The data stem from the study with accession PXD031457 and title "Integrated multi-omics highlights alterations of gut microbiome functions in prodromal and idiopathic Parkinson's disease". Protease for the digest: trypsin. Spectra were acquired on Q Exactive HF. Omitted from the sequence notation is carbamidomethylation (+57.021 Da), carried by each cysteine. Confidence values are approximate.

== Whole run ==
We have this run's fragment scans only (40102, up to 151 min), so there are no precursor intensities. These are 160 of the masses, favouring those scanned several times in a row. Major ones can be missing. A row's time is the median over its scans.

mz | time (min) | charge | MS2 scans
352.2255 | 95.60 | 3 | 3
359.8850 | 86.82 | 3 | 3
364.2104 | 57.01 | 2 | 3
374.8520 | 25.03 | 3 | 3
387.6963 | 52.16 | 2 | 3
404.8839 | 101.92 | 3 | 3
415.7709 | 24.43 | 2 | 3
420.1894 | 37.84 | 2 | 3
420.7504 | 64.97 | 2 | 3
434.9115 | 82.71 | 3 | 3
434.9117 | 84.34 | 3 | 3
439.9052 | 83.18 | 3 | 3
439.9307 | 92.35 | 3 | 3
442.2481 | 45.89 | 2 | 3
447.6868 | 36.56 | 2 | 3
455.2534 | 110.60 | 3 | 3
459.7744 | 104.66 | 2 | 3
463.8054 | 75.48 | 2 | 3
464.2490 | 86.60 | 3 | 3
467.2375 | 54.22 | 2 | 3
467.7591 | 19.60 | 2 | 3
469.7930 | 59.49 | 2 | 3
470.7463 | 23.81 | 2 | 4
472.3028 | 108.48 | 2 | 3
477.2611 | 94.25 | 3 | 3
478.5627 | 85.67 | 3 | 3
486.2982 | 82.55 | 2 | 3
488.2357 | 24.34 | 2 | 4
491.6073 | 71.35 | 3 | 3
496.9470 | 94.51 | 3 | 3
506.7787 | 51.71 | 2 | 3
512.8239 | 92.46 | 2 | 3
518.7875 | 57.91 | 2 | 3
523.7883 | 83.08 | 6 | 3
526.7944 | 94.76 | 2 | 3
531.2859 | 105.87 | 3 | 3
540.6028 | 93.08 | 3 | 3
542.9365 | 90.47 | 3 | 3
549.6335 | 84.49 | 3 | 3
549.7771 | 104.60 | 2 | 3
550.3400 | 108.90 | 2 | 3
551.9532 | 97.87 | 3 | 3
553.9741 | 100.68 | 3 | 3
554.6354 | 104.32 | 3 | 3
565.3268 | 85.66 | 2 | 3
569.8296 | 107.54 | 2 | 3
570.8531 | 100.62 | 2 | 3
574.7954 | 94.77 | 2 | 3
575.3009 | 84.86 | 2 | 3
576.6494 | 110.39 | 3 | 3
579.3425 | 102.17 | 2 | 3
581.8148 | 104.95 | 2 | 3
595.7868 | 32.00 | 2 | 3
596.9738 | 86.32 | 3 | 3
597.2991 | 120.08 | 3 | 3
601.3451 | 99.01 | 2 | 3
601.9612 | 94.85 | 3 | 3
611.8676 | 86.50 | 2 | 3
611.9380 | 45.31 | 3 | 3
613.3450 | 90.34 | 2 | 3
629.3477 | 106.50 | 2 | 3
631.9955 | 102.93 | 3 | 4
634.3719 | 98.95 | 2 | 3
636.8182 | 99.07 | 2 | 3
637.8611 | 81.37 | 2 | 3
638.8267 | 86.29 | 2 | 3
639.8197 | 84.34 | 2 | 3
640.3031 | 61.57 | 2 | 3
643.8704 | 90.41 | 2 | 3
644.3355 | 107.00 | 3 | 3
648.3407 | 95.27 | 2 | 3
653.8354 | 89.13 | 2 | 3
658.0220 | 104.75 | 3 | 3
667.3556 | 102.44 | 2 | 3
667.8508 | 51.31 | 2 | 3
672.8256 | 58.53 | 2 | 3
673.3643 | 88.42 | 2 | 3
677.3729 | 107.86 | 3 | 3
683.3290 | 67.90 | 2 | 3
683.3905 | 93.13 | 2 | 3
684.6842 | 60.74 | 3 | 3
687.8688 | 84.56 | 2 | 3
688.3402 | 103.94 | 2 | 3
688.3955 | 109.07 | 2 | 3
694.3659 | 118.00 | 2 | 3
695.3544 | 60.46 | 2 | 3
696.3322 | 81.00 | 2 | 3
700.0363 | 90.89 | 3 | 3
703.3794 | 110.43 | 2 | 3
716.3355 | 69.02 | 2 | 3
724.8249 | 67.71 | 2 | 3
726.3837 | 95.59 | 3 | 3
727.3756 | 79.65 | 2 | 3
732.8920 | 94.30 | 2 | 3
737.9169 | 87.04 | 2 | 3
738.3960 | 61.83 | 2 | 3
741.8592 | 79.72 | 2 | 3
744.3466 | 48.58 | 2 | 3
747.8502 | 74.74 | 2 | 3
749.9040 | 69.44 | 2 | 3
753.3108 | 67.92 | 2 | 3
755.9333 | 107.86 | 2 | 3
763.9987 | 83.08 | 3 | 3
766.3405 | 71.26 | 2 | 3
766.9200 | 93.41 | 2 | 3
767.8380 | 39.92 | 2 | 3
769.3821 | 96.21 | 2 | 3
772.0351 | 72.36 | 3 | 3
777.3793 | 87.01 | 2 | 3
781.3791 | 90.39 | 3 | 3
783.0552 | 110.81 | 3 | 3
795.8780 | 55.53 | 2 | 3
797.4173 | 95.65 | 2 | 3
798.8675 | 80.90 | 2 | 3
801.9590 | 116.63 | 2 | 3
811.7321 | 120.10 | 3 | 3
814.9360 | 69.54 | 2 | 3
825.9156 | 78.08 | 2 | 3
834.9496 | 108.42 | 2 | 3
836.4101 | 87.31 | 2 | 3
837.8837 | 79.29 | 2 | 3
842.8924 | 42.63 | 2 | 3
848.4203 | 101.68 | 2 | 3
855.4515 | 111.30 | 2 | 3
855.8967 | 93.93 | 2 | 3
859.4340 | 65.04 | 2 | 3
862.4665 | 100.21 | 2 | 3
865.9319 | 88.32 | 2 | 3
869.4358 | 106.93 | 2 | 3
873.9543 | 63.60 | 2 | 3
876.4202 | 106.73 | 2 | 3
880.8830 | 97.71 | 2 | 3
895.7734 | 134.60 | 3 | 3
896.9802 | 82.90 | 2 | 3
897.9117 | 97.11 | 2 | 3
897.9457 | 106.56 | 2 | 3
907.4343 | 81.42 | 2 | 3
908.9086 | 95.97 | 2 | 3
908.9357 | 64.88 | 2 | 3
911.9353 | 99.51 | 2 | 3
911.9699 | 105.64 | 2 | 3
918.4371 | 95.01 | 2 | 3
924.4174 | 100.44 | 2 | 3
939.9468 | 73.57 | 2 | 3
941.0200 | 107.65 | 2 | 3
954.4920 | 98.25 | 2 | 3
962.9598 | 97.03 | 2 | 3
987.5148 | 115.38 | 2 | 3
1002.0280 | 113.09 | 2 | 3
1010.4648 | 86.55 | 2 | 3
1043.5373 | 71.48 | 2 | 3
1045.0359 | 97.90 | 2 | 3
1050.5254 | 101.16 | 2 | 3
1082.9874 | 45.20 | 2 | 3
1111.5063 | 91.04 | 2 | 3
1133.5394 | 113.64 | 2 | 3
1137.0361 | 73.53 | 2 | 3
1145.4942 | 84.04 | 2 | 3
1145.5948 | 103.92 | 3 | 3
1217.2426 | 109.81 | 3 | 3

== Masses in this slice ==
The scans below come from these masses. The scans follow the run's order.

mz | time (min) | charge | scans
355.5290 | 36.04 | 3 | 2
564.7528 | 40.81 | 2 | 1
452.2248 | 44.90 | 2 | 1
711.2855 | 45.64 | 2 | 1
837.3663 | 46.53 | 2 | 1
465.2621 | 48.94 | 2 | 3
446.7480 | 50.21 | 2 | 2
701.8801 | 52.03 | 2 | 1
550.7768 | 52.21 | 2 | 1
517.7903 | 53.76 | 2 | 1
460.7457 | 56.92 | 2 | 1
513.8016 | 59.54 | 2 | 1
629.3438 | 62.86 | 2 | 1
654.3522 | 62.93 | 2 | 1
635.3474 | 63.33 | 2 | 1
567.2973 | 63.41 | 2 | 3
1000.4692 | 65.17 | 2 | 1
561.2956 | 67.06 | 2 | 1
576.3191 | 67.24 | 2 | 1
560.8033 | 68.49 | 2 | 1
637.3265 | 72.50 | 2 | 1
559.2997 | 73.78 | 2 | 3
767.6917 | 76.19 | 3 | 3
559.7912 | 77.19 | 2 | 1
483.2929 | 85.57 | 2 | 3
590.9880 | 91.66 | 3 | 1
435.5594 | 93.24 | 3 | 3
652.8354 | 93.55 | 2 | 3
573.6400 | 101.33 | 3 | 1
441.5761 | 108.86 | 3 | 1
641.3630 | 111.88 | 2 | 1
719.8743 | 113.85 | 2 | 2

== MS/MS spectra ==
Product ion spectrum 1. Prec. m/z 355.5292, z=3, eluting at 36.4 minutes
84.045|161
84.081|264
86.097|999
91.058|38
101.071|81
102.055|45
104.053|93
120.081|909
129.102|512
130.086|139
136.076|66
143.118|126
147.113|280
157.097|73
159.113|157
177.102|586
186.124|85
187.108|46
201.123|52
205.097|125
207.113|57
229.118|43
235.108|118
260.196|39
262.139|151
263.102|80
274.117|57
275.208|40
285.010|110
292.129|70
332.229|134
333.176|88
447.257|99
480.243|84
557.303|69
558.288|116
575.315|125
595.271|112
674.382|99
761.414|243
Leading candidate: VGFSVQDGKK
Chance of being right: 0.99
Annotated peaks: y1 at 147.11, y2 at 275.21, y3 at 332.23, y4 at 447.26, y5 at 575.32, y6 at 674.38, y7 at 761.41, b2 at 157.10, y1-NH3 at 130.09, y5-H2O at 557.30, y5-NH3 at 558.29, a2 at 129.10, int(SV-CO) at 159.11, int(GF-CO) at 177.10, int(GK) at 186.12, int(SV) at 187.11, int(GF) at 205.10, int(FS-CO) at 207.11, int(FS) at 235.11, int(GFS-H2O) at 274.12, int(GFS) at 292.13, immonium Q-NH3 at 84.05, immonium K-NH3 at 84.08, immonium Q at 101.07, immonium F at 120.08

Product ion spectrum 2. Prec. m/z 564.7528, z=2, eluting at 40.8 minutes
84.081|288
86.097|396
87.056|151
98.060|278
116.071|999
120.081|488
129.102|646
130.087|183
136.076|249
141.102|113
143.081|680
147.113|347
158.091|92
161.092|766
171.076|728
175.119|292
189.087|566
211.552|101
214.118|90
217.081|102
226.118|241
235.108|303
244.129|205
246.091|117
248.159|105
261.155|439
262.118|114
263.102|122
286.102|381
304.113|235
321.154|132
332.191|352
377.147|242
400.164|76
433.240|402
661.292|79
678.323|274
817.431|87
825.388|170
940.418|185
Leading candidate: STDFNMTANK
Chance of being right: 0.99
Annotated peaks: y1 at 147.11, y2 at 261.16, y3 at 332.19, y4 at 433.24, y6 at 678.32, y7 at 825.39, y8 at 940.42, b2 at 189.09, b3 at 304.11, y1-H2O at 129.10, y1-NH3 at 130.09, y2-NH3 at 244.13, y6-NH3 at 661.29, b2-H2O at 171.08, b3-H2O at 286.10, a2 at 161.09, int(TD) at 217.08, int(DF-CO) at 235.11, int(NM) at 246.09, int(FN) at 262.12, int(DF) at 263.10, int(DFN) at 377.15, immonium K-NH3 at 84.08, immonium N at 87.06, immonium F at 120.08

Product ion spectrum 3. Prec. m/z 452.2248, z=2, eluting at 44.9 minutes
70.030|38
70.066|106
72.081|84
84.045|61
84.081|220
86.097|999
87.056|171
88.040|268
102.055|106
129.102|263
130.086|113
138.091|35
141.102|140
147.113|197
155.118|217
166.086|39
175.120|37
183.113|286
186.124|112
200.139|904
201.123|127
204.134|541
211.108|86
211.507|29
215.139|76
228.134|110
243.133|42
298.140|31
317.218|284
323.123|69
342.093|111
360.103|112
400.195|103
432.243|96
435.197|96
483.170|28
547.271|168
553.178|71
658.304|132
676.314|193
Leading candidate: NLEDDLGK
Chance of being right: 0.99
Annotated peaks: y1 at 147.11, y2 at 204.13, y3 at 317.22, y4 at 432.24, y5 at 547.27, y6 at 676.31, b2 at 228.13, y1-H2O at 129.10, y1-NH3 at 130.09, y2-H2O at 186.12, y6-H2O at 658.30, b2-NH3 at 211.11, a1 at 87.06, a2 at 200.14, int(LE-CO) at 215.14, int(LE) at 243.13, int(EDD-H2O) at 342.09, int(EDD) at 360.10, immonium E-H2O at 84.05, immonium K-NH3 at 84.08, immonium L/I at 86.10, immonium D at 88.04, immonium E at 102.06

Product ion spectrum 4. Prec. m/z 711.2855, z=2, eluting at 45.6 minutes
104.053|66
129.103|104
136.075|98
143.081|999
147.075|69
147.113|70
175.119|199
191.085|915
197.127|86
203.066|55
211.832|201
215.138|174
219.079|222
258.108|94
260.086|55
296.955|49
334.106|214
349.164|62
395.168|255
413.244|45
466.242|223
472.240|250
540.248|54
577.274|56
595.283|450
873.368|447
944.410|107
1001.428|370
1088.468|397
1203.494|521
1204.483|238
Leading candidate: SMDSGAYDEYQR
Chance of being right: 0.99
Annotated peaks: y1 at 175.12, y3 at 466.24, y4 at 595.28, y6 at 873.37, y7 at 944.41, y8 at 1001.43, y9 at 1088.47, y10 at 1203.49, b2 at 219.08, b3 at 334.11, y4-H2O at 577.27, a2 at 191.09, int(DS) at 203.07, int(DSG) at 260.09, immonium M at 104.05, immonium Y at 136.08

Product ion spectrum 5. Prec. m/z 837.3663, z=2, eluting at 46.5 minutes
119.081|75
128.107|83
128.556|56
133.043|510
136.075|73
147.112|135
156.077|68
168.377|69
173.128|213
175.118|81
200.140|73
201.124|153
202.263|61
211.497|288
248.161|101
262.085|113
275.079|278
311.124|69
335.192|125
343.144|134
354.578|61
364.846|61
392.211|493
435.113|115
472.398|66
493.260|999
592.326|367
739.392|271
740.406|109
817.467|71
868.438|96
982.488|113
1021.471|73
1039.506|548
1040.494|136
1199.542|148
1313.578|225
Leading candidate: VTCNCGNEFVTGSTK
Chance of being right: 0.99
Annotated peaks: y1 at 147.11, y2 at 248.16, y3 at 335.19, y4 at 392.21, y5 at 493.26, y6 at 592.33, y7 at 739.39, y8 at 868.44, y9 at 982.49, y10 at 1039.51, y11 at 1199.54, y12 at 1313.58, b2 at 201.12, b3-H2O at 343.14, a2 at 173.13, int(TC) at 262.09, int(CN) at 275.08, int(CNC) at 435.11, immonium C(cam) at 133.04

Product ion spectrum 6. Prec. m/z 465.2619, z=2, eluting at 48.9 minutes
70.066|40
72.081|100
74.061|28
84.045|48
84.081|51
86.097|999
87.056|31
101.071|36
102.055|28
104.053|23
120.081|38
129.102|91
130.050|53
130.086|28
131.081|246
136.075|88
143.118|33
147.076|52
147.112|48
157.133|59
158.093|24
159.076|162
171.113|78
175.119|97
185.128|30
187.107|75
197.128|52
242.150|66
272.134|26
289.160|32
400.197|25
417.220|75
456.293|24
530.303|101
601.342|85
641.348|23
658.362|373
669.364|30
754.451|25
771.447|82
Leading candidate: SALGAIQNR
Chance of being right: 0.99
Annotated peaks: y1 at 175.12, y2 at 289.16, y3 at 417.22, y4 at 530.30, y5 at 601.34, y6 at 658.36, y7 at 771.45, b2 at 159.08, y1-NH3 at 158.09, y2-NH3 at 272.13, y3-NH3 at 400.20, a2 at 131.08, int(LG-CO) at 143.12, int(AL-CO) at 157.13, int(LG) at 171.11, int(AL) at 185.13, int(IQ) at 242.15, immonium Q-NH3 at 84.05, immonium L/I at 86.10, immonium N at 87.06, immonium Q at 101.07

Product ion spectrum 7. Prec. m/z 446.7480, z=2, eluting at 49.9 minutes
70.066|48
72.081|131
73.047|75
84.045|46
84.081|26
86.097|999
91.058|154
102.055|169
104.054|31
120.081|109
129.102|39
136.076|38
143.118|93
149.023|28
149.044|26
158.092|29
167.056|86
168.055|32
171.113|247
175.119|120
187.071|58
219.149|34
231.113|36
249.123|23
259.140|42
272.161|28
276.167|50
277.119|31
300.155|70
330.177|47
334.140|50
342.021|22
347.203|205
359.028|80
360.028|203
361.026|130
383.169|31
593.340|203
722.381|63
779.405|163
Leading candidate: LGEFVATR
Chance of being right: 0.98
Annotated peaks: y1 at 175.12, y2 at 276.17, y3 at 347.20, y5 at 593.34, y6 at 722.38, y7 at 779.41, b2 at 171.11, b3 at 300.16, y1-NH3 at 158.09, y2-NH3 at 259.14, y3-NH3 at 330.18, a2 at 143.12, a3 at 272.16, int(GE) at 187.07, int(EF-CO) at 249.12, int(EF) at 277.12, int(GEF) at 334.14, immonium V at 72.08, immonium E-H2O at 84.05, immonium L/I at 86.10, immonium E at 102.06, immonium F at 120.08

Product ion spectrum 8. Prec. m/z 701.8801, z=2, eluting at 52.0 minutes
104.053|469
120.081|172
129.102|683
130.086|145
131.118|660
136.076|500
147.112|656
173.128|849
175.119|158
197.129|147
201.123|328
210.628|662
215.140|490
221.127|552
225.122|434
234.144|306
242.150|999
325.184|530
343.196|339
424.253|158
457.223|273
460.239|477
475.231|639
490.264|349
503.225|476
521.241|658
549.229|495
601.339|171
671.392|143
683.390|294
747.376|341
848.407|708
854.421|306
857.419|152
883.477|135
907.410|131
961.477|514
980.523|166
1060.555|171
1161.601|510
Leading candidate: IQTVITEQANASK
Chance of being right: 0.99
Annotated peaks: y1 at 147.11, y2 at 234.14, y5 at 490.26, y8 at 848.41, y9 at 961.48, y10 at 1060.56, y11 at 1161.60, b2 at 242.15, b3 at 343.20, y1-H2O at 129.10, y1-NH3 at 130.09, b2-NH3 at 225.12, b3-H2O at 325.18, b4-H2O at 424.25

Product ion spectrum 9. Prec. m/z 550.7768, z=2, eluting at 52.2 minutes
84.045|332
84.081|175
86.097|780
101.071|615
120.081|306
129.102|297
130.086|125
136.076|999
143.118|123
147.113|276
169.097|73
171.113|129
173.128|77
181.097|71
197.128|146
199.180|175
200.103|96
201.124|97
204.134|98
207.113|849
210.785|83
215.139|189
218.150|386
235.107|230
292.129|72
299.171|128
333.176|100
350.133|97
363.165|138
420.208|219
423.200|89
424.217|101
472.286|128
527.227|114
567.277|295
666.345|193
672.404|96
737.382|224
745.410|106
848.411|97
Leading candidate: AYQAVFSDAK with an M+1 precursor
Chance of being right: 0.99
Annotated peaks: y1 at 147.11, y2 at 218.15, y3 at 333.18, y4 at 420.21, y5 at 567.28, y6 at 666.35, y7 at 737.38, b2 at 235.11, b3 at 363.17, y1-H2O at 129.10, y1-NH3 at 130.09, y2-NH3 at 201.12, y8-NH3 at 848.41, y8-H2O^2 at 424.22, a2 at 207.11, int(AV-CO) at 143.12, int(AV) at 171.11, int(QA) at 200.10, int(YQ) at 292.13, int(QAV) at 299.17, int(FSD) at 350.13, immonium Q-NH3 at 84.05, immonium K-NH3 at 84.08, immonium Q at 101.07, immonium F at 120.08, immonium Y at 136.08

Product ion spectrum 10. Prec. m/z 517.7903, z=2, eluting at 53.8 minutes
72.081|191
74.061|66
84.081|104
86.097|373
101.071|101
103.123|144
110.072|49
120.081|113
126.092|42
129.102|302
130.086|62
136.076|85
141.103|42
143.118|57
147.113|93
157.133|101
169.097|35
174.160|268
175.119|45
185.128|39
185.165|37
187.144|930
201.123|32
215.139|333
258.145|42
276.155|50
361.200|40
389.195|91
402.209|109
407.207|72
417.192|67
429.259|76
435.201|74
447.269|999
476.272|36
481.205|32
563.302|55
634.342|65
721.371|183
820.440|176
Leading candidate: TLVSASSLEK
Chance of being right: 0.99
Annotated peaks: y1 at 147.11, y2 at 276.16, y4 at 476.27, y5 at 563.30, y6 at 634.34, y7 at 721.37, y8 at 820.44, b2 at 215.14, y1-H2O at 129.10, y1-NH3 at 130.09, y2-H2O at 258.15, y8-NH3^2 at 402.21, a1 at 74.06, a2 at 187.14, int(SL) at 201.12, immonium V at 72.08, immonium K-NH3 at 84.08, immonium L/I at 86.10

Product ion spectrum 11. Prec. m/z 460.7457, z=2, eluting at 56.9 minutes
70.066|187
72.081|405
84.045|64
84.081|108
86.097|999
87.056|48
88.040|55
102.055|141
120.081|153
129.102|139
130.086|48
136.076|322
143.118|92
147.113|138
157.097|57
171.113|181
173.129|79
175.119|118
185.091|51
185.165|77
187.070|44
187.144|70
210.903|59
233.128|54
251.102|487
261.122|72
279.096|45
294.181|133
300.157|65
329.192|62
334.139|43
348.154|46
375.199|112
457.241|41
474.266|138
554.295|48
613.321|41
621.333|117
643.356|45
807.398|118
Compared with scan 7, the neutral mass is about 28.00 Da heavier. The peaks in common include that scan's b2, b3 and y1. Moved by the same mass: scan 7's y3 to 375.20, y5 to 621.33, y7 to 807.40.
Leading candidate: LGEFVAT[Formyl]R
Chance of being right: 0.85
Annotated peaks: y1 at 175.12, y3 at 375.20, y4 at 474.27, y5 at 621.33, y7 at 807.40, b2 at 171.11, b3 at 300.16, y4-NH3 at 457.24, a2 at 143.12, int(GE) at 187.07, int(GEF) at 334.14, immonium V at 72.08, immonium E-H2O at 84.05, immonium L/I at 86.10, immonium E at 102.06, immonium F at 120.08

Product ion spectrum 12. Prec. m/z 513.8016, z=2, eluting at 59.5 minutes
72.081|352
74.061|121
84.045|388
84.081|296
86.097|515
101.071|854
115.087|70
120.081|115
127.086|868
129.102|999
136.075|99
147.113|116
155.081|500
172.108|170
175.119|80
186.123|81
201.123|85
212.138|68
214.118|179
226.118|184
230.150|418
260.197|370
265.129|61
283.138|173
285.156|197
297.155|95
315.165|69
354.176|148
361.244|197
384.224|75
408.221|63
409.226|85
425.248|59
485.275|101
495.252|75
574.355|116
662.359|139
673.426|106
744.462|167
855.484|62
Leading candidate: GPQAVNVTKL
Chance of being right: 0.99
Annotated peaks: y2 at 260.20, y3 at 361.24, y5 at 574.36, y6 at 673.43, y7 at 744.46, b2 at 155.08, b3 at 283.14, b4 at 354.18, y8-NH3 at 855.48, b3-H2O at 265.13, a2 at 127.09, int(VN-CO) at 186.12, int(VT) at 201.12, int(TK-H2O) at 212.14, int(VN) at 214.12, int(PQ) at 226.12, int(TK) at 230.15, int(AVN) at 285.16, int(PQA) at 297.16, int(NVT) at 315.17, int(AVNV) at 384.22, immonium V at 72.08, immonium T at 74.06, immonium Q-NH3 at 84.05, immonium K-NH3 at 84.08, immonium L/I at 86.10, immonium Q at 101.07

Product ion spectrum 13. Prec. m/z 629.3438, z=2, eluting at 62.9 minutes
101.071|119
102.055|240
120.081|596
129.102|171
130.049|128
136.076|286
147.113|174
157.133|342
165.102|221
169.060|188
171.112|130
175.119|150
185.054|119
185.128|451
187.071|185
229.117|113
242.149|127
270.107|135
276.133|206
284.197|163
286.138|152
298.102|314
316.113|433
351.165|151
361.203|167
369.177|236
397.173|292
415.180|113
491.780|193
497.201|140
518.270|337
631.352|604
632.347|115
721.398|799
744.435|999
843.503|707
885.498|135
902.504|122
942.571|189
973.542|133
Leading candidate: unknown

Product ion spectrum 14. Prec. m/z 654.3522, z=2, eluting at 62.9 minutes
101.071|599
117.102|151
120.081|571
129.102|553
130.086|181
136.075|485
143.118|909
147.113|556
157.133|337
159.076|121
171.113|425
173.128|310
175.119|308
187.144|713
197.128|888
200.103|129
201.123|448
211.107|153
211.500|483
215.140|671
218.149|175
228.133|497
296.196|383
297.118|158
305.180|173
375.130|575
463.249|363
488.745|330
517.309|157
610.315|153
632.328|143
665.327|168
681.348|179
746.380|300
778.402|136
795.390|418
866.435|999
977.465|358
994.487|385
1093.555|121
Leading candidate: LTVQANAFSASAK
Chance of being right: 0.99
Annotated peaks: y1 at 147.11, y2 at 218.15, y3 at 305.18, y5 at 463.25, y6 at 610.32, y7 at 681.35, y8 at 795.39, y9 at 866.44, y10 at 994.49, y11 at 1093.56, b2 at 215.14, y1-H2O at 129.10, y1-NH3 at 130.09, y2-NH3 at 201.12, y10-NH3 at 977.47, y10-H2O^2 at 488.75, b2-H2O at 197.13, b3-H2O at 296.20, a2 at 187.14, int(SA) at 159.08, int(QA) at 200.10, int(VQ) at 228.13, immonium Q at 101.07, immonium F at 120.08

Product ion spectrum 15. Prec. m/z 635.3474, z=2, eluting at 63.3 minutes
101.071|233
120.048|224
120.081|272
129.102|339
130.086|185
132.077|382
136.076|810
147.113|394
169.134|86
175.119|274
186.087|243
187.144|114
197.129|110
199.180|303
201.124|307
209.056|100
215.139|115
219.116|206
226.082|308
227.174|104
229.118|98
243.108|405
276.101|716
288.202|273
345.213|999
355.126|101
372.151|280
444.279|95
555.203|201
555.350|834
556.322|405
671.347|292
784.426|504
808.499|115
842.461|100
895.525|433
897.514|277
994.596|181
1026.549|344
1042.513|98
Leading candidate: GAM[Oxidation]VSGPVPLPTK
Chance of being right: 0.99
Annotated peaks: y1 at 147.11, y3 at 345.21, y5 at 555.35, y8 at 808.50, y9 at 895.53, y10 at 994.60, b3 at 276.10, y1-H2O at 129.10, y1-NH3 at 130.09, a2 at 101.07

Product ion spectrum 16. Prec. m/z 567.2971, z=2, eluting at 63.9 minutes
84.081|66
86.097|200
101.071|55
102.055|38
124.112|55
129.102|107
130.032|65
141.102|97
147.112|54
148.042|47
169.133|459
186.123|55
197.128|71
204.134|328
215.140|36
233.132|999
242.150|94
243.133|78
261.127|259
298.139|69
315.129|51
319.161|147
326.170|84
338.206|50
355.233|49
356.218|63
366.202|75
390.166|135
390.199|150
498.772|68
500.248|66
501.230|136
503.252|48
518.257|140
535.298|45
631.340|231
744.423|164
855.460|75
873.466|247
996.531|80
Leading candidate: M[Oxidation]IELIQADGK
Chance of being right: 0.50
Lower-ranked matches: M[Oxidation]IELLQADGK 0.50
The I/L forms fit the peaks equally well.
Annotated peaks, assuming the first: y1 at 147.11, y2 at 204.13, y3 at 319.16, y4 at 390.20, y5 at 518.26, y6 at 631.34, y7 at 744.42, y8 at 873.47, b2 at 261.13, b3 at 390.17, b4 at 503.25, y1-H2O at 129.10, y2-H2O at 186.12, y5-H2O at 500.25, y5-NH3 at 501.23, y8-H2O at 855.46, b2-CH4SO at 197.13, b3-CH4SO at 326.17, a2 at 233.13, precursor-CH4SO^2 at 535.30, int(IE-CO) at 215.14, int(IQ) at 242.15, int(IE) at 243.13, int(QAD) at 315.13, int(IEL-H2O) at 338.21, int(LIQ) at 355.23, int(IEL) at 356.22, immonium K-NH3 at 84.08, immonium L/I at 86.10, immonium Q at 101.07, immonium E at 102.06

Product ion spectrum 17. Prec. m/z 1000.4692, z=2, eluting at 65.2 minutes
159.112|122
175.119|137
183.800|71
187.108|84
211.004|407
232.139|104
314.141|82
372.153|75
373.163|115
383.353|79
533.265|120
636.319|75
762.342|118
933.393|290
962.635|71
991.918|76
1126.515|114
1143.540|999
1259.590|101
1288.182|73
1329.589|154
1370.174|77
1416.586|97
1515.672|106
Leading candidate: SVEGLGQADPIGNNDTAEGR
Chance of being right: 0.90
Annotated peaks: y1 at 175.12, y2 at 232.14, y5 at 533.27, y7 at 762.34, y9 at 933.39, y11 at 1143.54, y13 at 1329.59, b2 at 187.11, y11-NH3 at 1126.52, a2 at 159.11, int(GQAD) at 372.15

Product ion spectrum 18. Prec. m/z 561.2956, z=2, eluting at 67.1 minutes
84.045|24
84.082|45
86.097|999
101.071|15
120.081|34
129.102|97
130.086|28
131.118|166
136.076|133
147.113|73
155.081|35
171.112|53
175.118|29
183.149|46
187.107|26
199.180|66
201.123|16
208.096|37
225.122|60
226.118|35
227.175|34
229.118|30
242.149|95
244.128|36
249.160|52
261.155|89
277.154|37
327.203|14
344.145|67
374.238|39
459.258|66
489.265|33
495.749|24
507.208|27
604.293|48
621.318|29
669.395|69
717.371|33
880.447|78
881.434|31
Leading candidate: IQYLDDLNK
Chance of being right: 0.99
Annotated peaks: y1 at 147.11, y2 at 261.16, y3 at 374.24, y4 at 489.27, y5 at 604.29, y6 at 717.37, y7 at 880.45, b2 at 242.15, y1-H2O at 129.10, y1-NH3 at 130.09, y2-NH3 at 244.13, y8-H2O^2 at 495.75, b2-NH3 at 225.12, int(LD-CO) at 201.12, int(LD) at 229.12, int(YL-CO) at 249.16, int(YL) at 277.15, int(LDD) at 344.15, int(YLDD) at 507.21, immonium Q-NH3 at 84.05, immonium K-NH3 at 84.08, immonium L/I at 86.10, immonium Q at 101.07, immonium Y at 136.08

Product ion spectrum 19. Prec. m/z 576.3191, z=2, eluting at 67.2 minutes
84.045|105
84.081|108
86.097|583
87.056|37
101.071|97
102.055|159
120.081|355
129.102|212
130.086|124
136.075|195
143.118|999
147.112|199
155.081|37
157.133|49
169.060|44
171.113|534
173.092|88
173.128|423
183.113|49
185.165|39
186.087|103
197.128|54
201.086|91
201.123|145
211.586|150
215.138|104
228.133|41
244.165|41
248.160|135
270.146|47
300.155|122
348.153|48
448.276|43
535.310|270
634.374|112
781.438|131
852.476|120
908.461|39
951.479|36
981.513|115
Leading candidate: AVEAFVSTVTK
Chance of being right: 0.99
Annotated peaks: y1 at 147.11, y2 at 248.16, y4 at 448.28, y5 at 535.31, y6 at 634.37, y7 at 781.44, y8 at 852.48, y9 at 981.51, b2 at 171.11, b3 at 300.16, y1-H2O at 129.10, y1-NH3 at 130.09, a2 at 143.12, int(EA-CO) at 173.09, int(TV-CO) at 173.13, int(TV-H2O) at 183.11, int(EA) at 201.09, int(TV) at 201.12, int(EAF) at 348.15, immonium E-H2O at 84.05, immonium K-NH3 at 84.08, immonium E at 102.06, immonium F at 120.08

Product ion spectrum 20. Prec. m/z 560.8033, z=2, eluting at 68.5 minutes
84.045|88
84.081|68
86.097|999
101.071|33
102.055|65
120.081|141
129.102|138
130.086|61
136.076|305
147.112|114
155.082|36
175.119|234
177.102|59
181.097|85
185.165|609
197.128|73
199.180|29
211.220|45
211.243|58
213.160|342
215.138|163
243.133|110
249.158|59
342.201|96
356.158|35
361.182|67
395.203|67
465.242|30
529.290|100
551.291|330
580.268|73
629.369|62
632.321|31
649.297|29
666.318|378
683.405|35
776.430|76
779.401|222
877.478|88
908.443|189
Leading candidate: VLEIN[Deamidated]GVGYR
Chance of being right: 0.99
Annotated peaks: y1 at 175.12, y3 at 395.20, y5 at 551.29, y6 at 666.32, y7 at 779.40, y8 at 908.44, b2 at 213.16, b3 at 342.20, y6-NH3 at 649.30, a2 at 185.17, int(LE-CO) at 215.14, int(LE) at 243.13, immonium E-H2O at 84.05, immonium L/I at 86.10, immonium E at 102.06, immonium Y at 136.08

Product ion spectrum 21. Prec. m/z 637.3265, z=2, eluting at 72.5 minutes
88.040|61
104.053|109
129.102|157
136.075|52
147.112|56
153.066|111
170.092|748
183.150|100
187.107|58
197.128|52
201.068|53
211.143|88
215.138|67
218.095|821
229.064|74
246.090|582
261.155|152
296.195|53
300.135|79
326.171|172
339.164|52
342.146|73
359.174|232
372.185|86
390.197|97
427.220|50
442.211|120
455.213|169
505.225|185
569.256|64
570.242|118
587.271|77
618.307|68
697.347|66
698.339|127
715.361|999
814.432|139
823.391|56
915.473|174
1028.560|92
Leading candidate: NMITVPLDENK
Chance of being right: 0.99
Annotated peaks: y1 at 147.11, y2 at 261.16, y3 at 390.20, y4 at 505.23, y5 at 618.31, y6 at 715.36, y7 at 814.43, y8 at 915.47, y9 at 1028.56, b2 at 246.09, b3 at 359.17, y1-H2O at 129.10, y3-H2O at 372.19, y6-H2O at 697.35, y6-NH3 at 698.34, b2-NH3 at 229.06, b3-NH3 at 342.15, b4-H2O at 442.21, a2 at 218.10, int(PL-CO) at 183.15, int(VP) at 197.13, int(PL) at 211.14, int(IT) at 215.14, int(PLD) at 326.17, int(PLDE) at 455.21, int(PLDEN) at 569.26, immonium D at 88.04, immonium M at 104.05

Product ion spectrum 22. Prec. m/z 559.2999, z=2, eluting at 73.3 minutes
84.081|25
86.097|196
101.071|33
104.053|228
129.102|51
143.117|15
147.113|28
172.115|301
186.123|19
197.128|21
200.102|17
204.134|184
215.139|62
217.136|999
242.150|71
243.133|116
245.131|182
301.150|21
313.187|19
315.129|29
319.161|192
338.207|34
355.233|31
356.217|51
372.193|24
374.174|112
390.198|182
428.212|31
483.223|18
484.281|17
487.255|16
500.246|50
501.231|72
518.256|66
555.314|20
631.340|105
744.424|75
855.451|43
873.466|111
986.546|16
Leading candidate: MIELIQADGK
Chance of being right: 0.50
Lower-ranked matches: MIELLQADGK 0.50
The I/L forms fit the peaks equally well.
Annotated peaks, assuming the first: y1 at 147.11, y2 at 204.13, y3 at 319.16, y4 at 390.20, y5 at 518.26, y6 at 631.34, y7 at 744.42, y8 at 873.47, y9 at 986.55, b2 at 245.13, b3 at 374.17, b4 at 487.26, y1-H2O at 129.10, y2-H2O at 186.12, y3-H2O at 301.15, y5-H2O at 500.25, y5-NH3 at 501.23, y8-H2O at 855.45, a2 at 217.14, int(QA) at 200.10, int(IE-CO) at 215.14, int(IQ) at 242.15, int(IE) at 243.13, int(IQA) at 313.19, int(QAD) at 315.13, int(IEL-H2O) at 338.21, int(LIQ) at 355.23, int(IEL) at 356.22, int(IQAD) at 428.21, immonium K-NH3 at 84.08, immonium L/I at 86.10, immonium Q at 101.07, immonium M at 104.05

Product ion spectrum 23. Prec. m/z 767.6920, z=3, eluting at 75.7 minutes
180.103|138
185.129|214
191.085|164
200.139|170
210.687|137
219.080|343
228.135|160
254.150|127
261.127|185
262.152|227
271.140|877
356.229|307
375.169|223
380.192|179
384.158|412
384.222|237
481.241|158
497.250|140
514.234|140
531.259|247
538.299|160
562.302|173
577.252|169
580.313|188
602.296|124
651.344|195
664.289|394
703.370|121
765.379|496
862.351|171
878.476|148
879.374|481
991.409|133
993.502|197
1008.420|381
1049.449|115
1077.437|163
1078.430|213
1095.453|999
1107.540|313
Leading candidate: unassigned

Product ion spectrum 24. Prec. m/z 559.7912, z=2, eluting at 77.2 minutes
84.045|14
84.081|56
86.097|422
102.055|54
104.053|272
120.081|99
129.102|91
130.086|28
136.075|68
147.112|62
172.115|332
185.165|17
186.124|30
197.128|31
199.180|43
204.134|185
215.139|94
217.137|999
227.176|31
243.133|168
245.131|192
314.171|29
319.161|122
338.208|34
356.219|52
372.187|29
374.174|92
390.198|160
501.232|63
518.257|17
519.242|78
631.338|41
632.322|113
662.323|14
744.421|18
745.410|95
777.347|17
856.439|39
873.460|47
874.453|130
Leading candidate: MIELIQ[Deamidated]ADGK
Chance of being right: 0.65
Lower-ranked matches: MIELLQ[Deamidated]ADGK 0.30
The I/L forms fit the peaks equally well.
Annotated peaks, assuming the first: y1 at 147.11, y2 at 204.13, y3 at 319.16, y4 at 390.20, y5 at 519.24, y6 at 632.32, y7 at 745.41, y8 at 874.45, b2 at 245.13, b3 at 374.17, y1-H2O at 129.10, y1-NH3 at 130.09, y2-H2O at 186.12, y4-H2O at 372.19, y5-H2O at 501.23, y8-H2O at 856.44, a2 at 217.14, int(LI-CO) at 199.18, int(IE-CO) at 215.14, int(LI) at 227.18, int(IE) at 243.13, int(IQ[Deamidated]A) at 314.17, int(IEL-H2O) at 338.21, int(IEL) at 356.22, immonium E-H2O at 84.05, immonium K-NH3 at 84.08, immonium L/I at 86.10, immonium E at 102.06, immonium M at 104.05

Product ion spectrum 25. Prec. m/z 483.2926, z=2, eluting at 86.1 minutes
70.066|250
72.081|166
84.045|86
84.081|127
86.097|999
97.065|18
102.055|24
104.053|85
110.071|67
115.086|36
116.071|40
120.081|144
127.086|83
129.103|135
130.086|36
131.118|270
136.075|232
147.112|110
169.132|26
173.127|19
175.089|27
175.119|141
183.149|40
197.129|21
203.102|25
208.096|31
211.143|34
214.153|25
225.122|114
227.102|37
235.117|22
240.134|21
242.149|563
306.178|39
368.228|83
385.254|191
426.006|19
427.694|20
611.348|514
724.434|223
Leading candidate: LQLPEPIR
Chance of being right: 0.90
Annotated peaks: y1 at 175.12, y3 at 385.25, y5 at 611.35, y5^2 at 306.18, y6 at 724.43, b2 at 242.15, y3-NH3 at 368.23, b2-NH3 at 225.12, a2 at 214.15, int(LP-CO) at 183.15, int(LP) at 211.14, int(PE) at 227.10, immonium P at 70.07, immonium E-H2O at 84.05, immonium L/I at 86.10, immonium E at 102.06

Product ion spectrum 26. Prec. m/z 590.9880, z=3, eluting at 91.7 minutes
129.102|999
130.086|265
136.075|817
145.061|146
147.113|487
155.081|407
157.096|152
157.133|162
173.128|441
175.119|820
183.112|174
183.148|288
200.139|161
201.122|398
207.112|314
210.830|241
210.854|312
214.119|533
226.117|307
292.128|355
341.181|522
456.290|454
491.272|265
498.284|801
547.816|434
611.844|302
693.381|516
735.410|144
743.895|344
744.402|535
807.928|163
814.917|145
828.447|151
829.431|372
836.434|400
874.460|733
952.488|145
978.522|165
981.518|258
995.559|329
Leading candidate: VGGATYQVPVEVRPE[Methyl]R
Chance of being right: 0.35
Lower-ranked matches: VGGATYQVPVE[Methyl]VRPER 0.35; VGGATYQVPVEVR[Methyl]PER 0.15
The peaks do not settle the modification site.
Annotated peaks, assuming the first: y1 at 175.12, y8 at 995.56, y8^2 at 498.28, y9^2 at 547.82, y10^2 at 611.84, y11^2 at 693.38, y12^2 at 743.90, y14^2 at 807.93, y15^2 at 836.43, b2 at 157.10, b3 at 214.12, y8-NH3 at 978.52, a2 at 129.10, int(YQ) at 292.13, immonium Y at 136.08, y12^2 13C at 744.40

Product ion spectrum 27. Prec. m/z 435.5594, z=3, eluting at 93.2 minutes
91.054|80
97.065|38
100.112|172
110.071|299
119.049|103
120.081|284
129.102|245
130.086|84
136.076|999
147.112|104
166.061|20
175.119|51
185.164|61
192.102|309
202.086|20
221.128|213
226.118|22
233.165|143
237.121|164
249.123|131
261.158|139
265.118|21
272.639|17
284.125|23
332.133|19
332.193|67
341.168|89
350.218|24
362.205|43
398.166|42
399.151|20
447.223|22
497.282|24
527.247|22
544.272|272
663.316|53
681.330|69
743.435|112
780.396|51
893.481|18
Leading candidate: YTFLVHPDANK
Chance of being right: 0.99
Annotated peaks: y1 at 147.11, y2 at 261.16, y3 at 332.19, y4 at 447.22, y5 at 544.27, y5^2 at 272.64, y6 at 681.33, y6^2 at 341.17, y7 at 780.40, y8 at 893.48, b2 at 265.12, y1-H2O at 129.10, y1-NH3 at 130.09, y5-NH3 at 527.25, y6-H2O at 663.32, a2 at 237.12, int(TF-CO) at 221.13, int(TF) at 249.12, int(PDA) at 284.13, int(LVH) at 350.22, int(TFL) at 362.21, int(PDAN) at 398.17, immonium H at 110.07, immonium F at 120.08, immonium Y at 136.08

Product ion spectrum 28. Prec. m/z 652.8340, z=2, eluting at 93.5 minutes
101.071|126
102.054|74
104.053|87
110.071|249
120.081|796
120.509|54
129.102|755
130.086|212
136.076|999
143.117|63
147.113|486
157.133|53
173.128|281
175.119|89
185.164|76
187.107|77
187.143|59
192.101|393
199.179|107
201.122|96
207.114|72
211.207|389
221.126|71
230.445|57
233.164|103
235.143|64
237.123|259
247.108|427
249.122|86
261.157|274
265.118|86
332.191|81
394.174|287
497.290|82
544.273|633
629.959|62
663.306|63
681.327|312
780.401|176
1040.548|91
The same neutral mass as scan 27, at another charge and at about the same time. Shared peaks include scan 27's b2, y1, y2, y3, y5, y6 and y7.
Leading candidate: YTFLVHPDANK
Chance of being right: 0.99
Annotated peaks: y1 at 147.11, y2 at 261.16, y3 at 332.19, y5 at 544.27, y6 at 681.33, y7 at 780.40, y9 at 1040.55, b2 at 265.12, y1-H2O at 129.10, y1-NH3 at 130.09, b2-H2O at 247.11, b3-H2O at 394.17, a2 at 237.12, int(TF-CO) at 221.13, int(TF) at 249.12, int(FLVH) at 497.29, immonium H at 110.07, immonium F at 120.08, immonium Y at 136.08

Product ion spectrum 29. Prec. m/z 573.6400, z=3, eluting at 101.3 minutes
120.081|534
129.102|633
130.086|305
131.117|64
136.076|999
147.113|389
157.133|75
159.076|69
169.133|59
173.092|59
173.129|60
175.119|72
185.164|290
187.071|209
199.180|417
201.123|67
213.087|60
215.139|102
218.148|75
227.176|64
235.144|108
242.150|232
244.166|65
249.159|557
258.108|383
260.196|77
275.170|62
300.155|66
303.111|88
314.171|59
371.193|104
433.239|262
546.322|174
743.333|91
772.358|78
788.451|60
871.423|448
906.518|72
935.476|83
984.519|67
Leading candidate: LLDAAIADM[Oxidation]ELITGQK with an M+1 precursor
Chance of being right: 0.90
Annotated peaks: y1 at 147.11, y2 at 275.17, y4 at 433.24, y5 at 546.32, y7 at 788.45, y8 at 935.48, b2 at 227.18, y1-H2O at 129.10, y1-NH3 at 130.09, a2 at 199.18, int(DAA) at 258.11, int(LDA) at 300.16, int(LDAA) at 371.19

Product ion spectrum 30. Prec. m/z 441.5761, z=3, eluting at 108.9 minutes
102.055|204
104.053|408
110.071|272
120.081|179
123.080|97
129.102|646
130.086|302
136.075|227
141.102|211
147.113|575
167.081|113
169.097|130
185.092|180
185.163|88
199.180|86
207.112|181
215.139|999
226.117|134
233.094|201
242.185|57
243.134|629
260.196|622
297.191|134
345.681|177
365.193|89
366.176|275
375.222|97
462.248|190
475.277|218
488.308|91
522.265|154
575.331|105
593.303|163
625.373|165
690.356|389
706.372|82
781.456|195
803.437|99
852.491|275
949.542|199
Leading candidate: LEMPAGVHIDIK
Chance of being right: 0.99
Annotated peaks: y1 at 147.11, y2 at 260.20, y3 at 375.22, y4 at 488.31, y7 at 781.46, y8 at 852.49, y9 at 949.54, y9^2 at 475.28, b2 at 243.13, y1-H2O at 129.10, y1-NH3 at 130.09, y2-H2O at 242.19, a2 at 215.14, int(PA-CO) at 141.10, int(PA) at 169.10, int(PAG) at 226.12, int(AGVH) at 365.19, int(HID) at 366.18, int(PAGVH) at 462.25, int(PAGVHI) at 575.33, immonium E at 102.06, immonium M at 104.05, immonium H at 110.07

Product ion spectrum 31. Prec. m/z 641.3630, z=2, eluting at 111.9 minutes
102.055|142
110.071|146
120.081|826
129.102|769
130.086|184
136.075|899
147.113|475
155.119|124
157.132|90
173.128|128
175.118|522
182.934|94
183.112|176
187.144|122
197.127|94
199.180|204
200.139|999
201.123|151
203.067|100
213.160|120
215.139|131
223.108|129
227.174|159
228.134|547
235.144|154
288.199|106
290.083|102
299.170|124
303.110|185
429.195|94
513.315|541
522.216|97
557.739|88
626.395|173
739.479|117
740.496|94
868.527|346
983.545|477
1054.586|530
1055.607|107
Leading candidate: not identified

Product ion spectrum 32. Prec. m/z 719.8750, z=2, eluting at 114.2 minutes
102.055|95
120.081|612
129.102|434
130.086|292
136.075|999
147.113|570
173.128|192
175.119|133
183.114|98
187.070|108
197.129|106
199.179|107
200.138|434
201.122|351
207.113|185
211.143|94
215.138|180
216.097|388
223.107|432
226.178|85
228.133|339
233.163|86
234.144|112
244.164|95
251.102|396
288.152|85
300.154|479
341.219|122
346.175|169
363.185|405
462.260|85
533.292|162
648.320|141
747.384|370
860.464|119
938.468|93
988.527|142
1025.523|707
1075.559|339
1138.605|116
Leading candidate: YSLSQIVDAVSEK
Chance of being right: 0.99
Annotated peaks: y1 at 147.11, y3 at 363.19, y4 at 462.26, y5 at 533.29, y6 at 648.32, y7 at 747.38, y8 at 860.46, y9 at 988.53, y10 at 1075.56, b2 at 251.10, y1-H2O at 129.10, y1-NH3 at 130.09, b3-H2O at 346.18, a2 at 223.11, int(SL-CO) at 173.13, int(SL-H2O) at 183.11, int(DA) at 187.07, int(SL) at 201.12, int(SQ) at 216.10, int(SLS) at 288.15, int(QIV) at 341.22, immonium E at 102.06, immonium Y at 136.08

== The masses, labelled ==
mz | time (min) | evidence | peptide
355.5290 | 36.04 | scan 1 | VGFSVQDGKK
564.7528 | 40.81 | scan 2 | STDFNMTANK
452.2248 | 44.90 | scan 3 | NLEDDLGK
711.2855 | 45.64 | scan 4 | SMDSGAYDEYQR
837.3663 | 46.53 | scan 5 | VTCNCGNEFVTGSTK
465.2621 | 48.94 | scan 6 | SALGAIQNR
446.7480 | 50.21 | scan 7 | LGEFVATR
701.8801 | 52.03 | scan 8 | IQTVITEQANASK
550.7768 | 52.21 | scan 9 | AYQAVFSDAK with an M+1 precursor
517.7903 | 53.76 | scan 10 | TLVSASSLEK
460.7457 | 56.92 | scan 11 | LGEFVAT[Formyl]R
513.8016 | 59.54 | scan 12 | GPQAVNVTKL
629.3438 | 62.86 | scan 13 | not assigned
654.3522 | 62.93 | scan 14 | LTVQANAFSASAK
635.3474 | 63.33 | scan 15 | GAM[Oxidation]VSGPVPLPTK
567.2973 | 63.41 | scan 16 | M[Oxidation]IELIQADGK (I or L uncertain)
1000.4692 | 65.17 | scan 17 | SVEGLGQADPIGNNDTAEGR
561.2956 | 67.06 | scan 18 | IQYLDDLNK
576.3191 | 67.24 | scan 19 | AVEAFVSTVTK
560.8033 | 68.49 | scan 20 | VLEIN[Deamidated]GVGYR
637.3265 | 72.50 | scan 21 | NMITVPLDENK
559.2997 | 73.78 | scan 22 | MIELIQADGK (I or L uncertain)
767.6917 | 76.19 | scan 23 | not assigned
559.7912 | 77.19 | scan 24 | MIELIQ[Deamidated]ADGK (I or L uncertain)
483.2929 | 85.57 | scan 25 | LQLPEPIR
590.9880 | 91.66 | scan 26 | VGGATYQVPVEVRPE[Methyl]R (site uncertain)
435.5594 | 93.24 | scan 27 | YTFLVHPDANK
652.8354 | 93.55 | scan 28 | YTFLVHPDANK
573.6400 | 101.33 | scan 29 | LLDAAIADM[Oxidation]ELITGQK with an M+1 precursor
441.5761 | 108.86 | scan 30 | LEMPAGVHIDIK
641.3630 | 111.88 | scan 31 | not assigned
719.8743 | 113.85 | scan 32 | YSLSQIVDAVSEK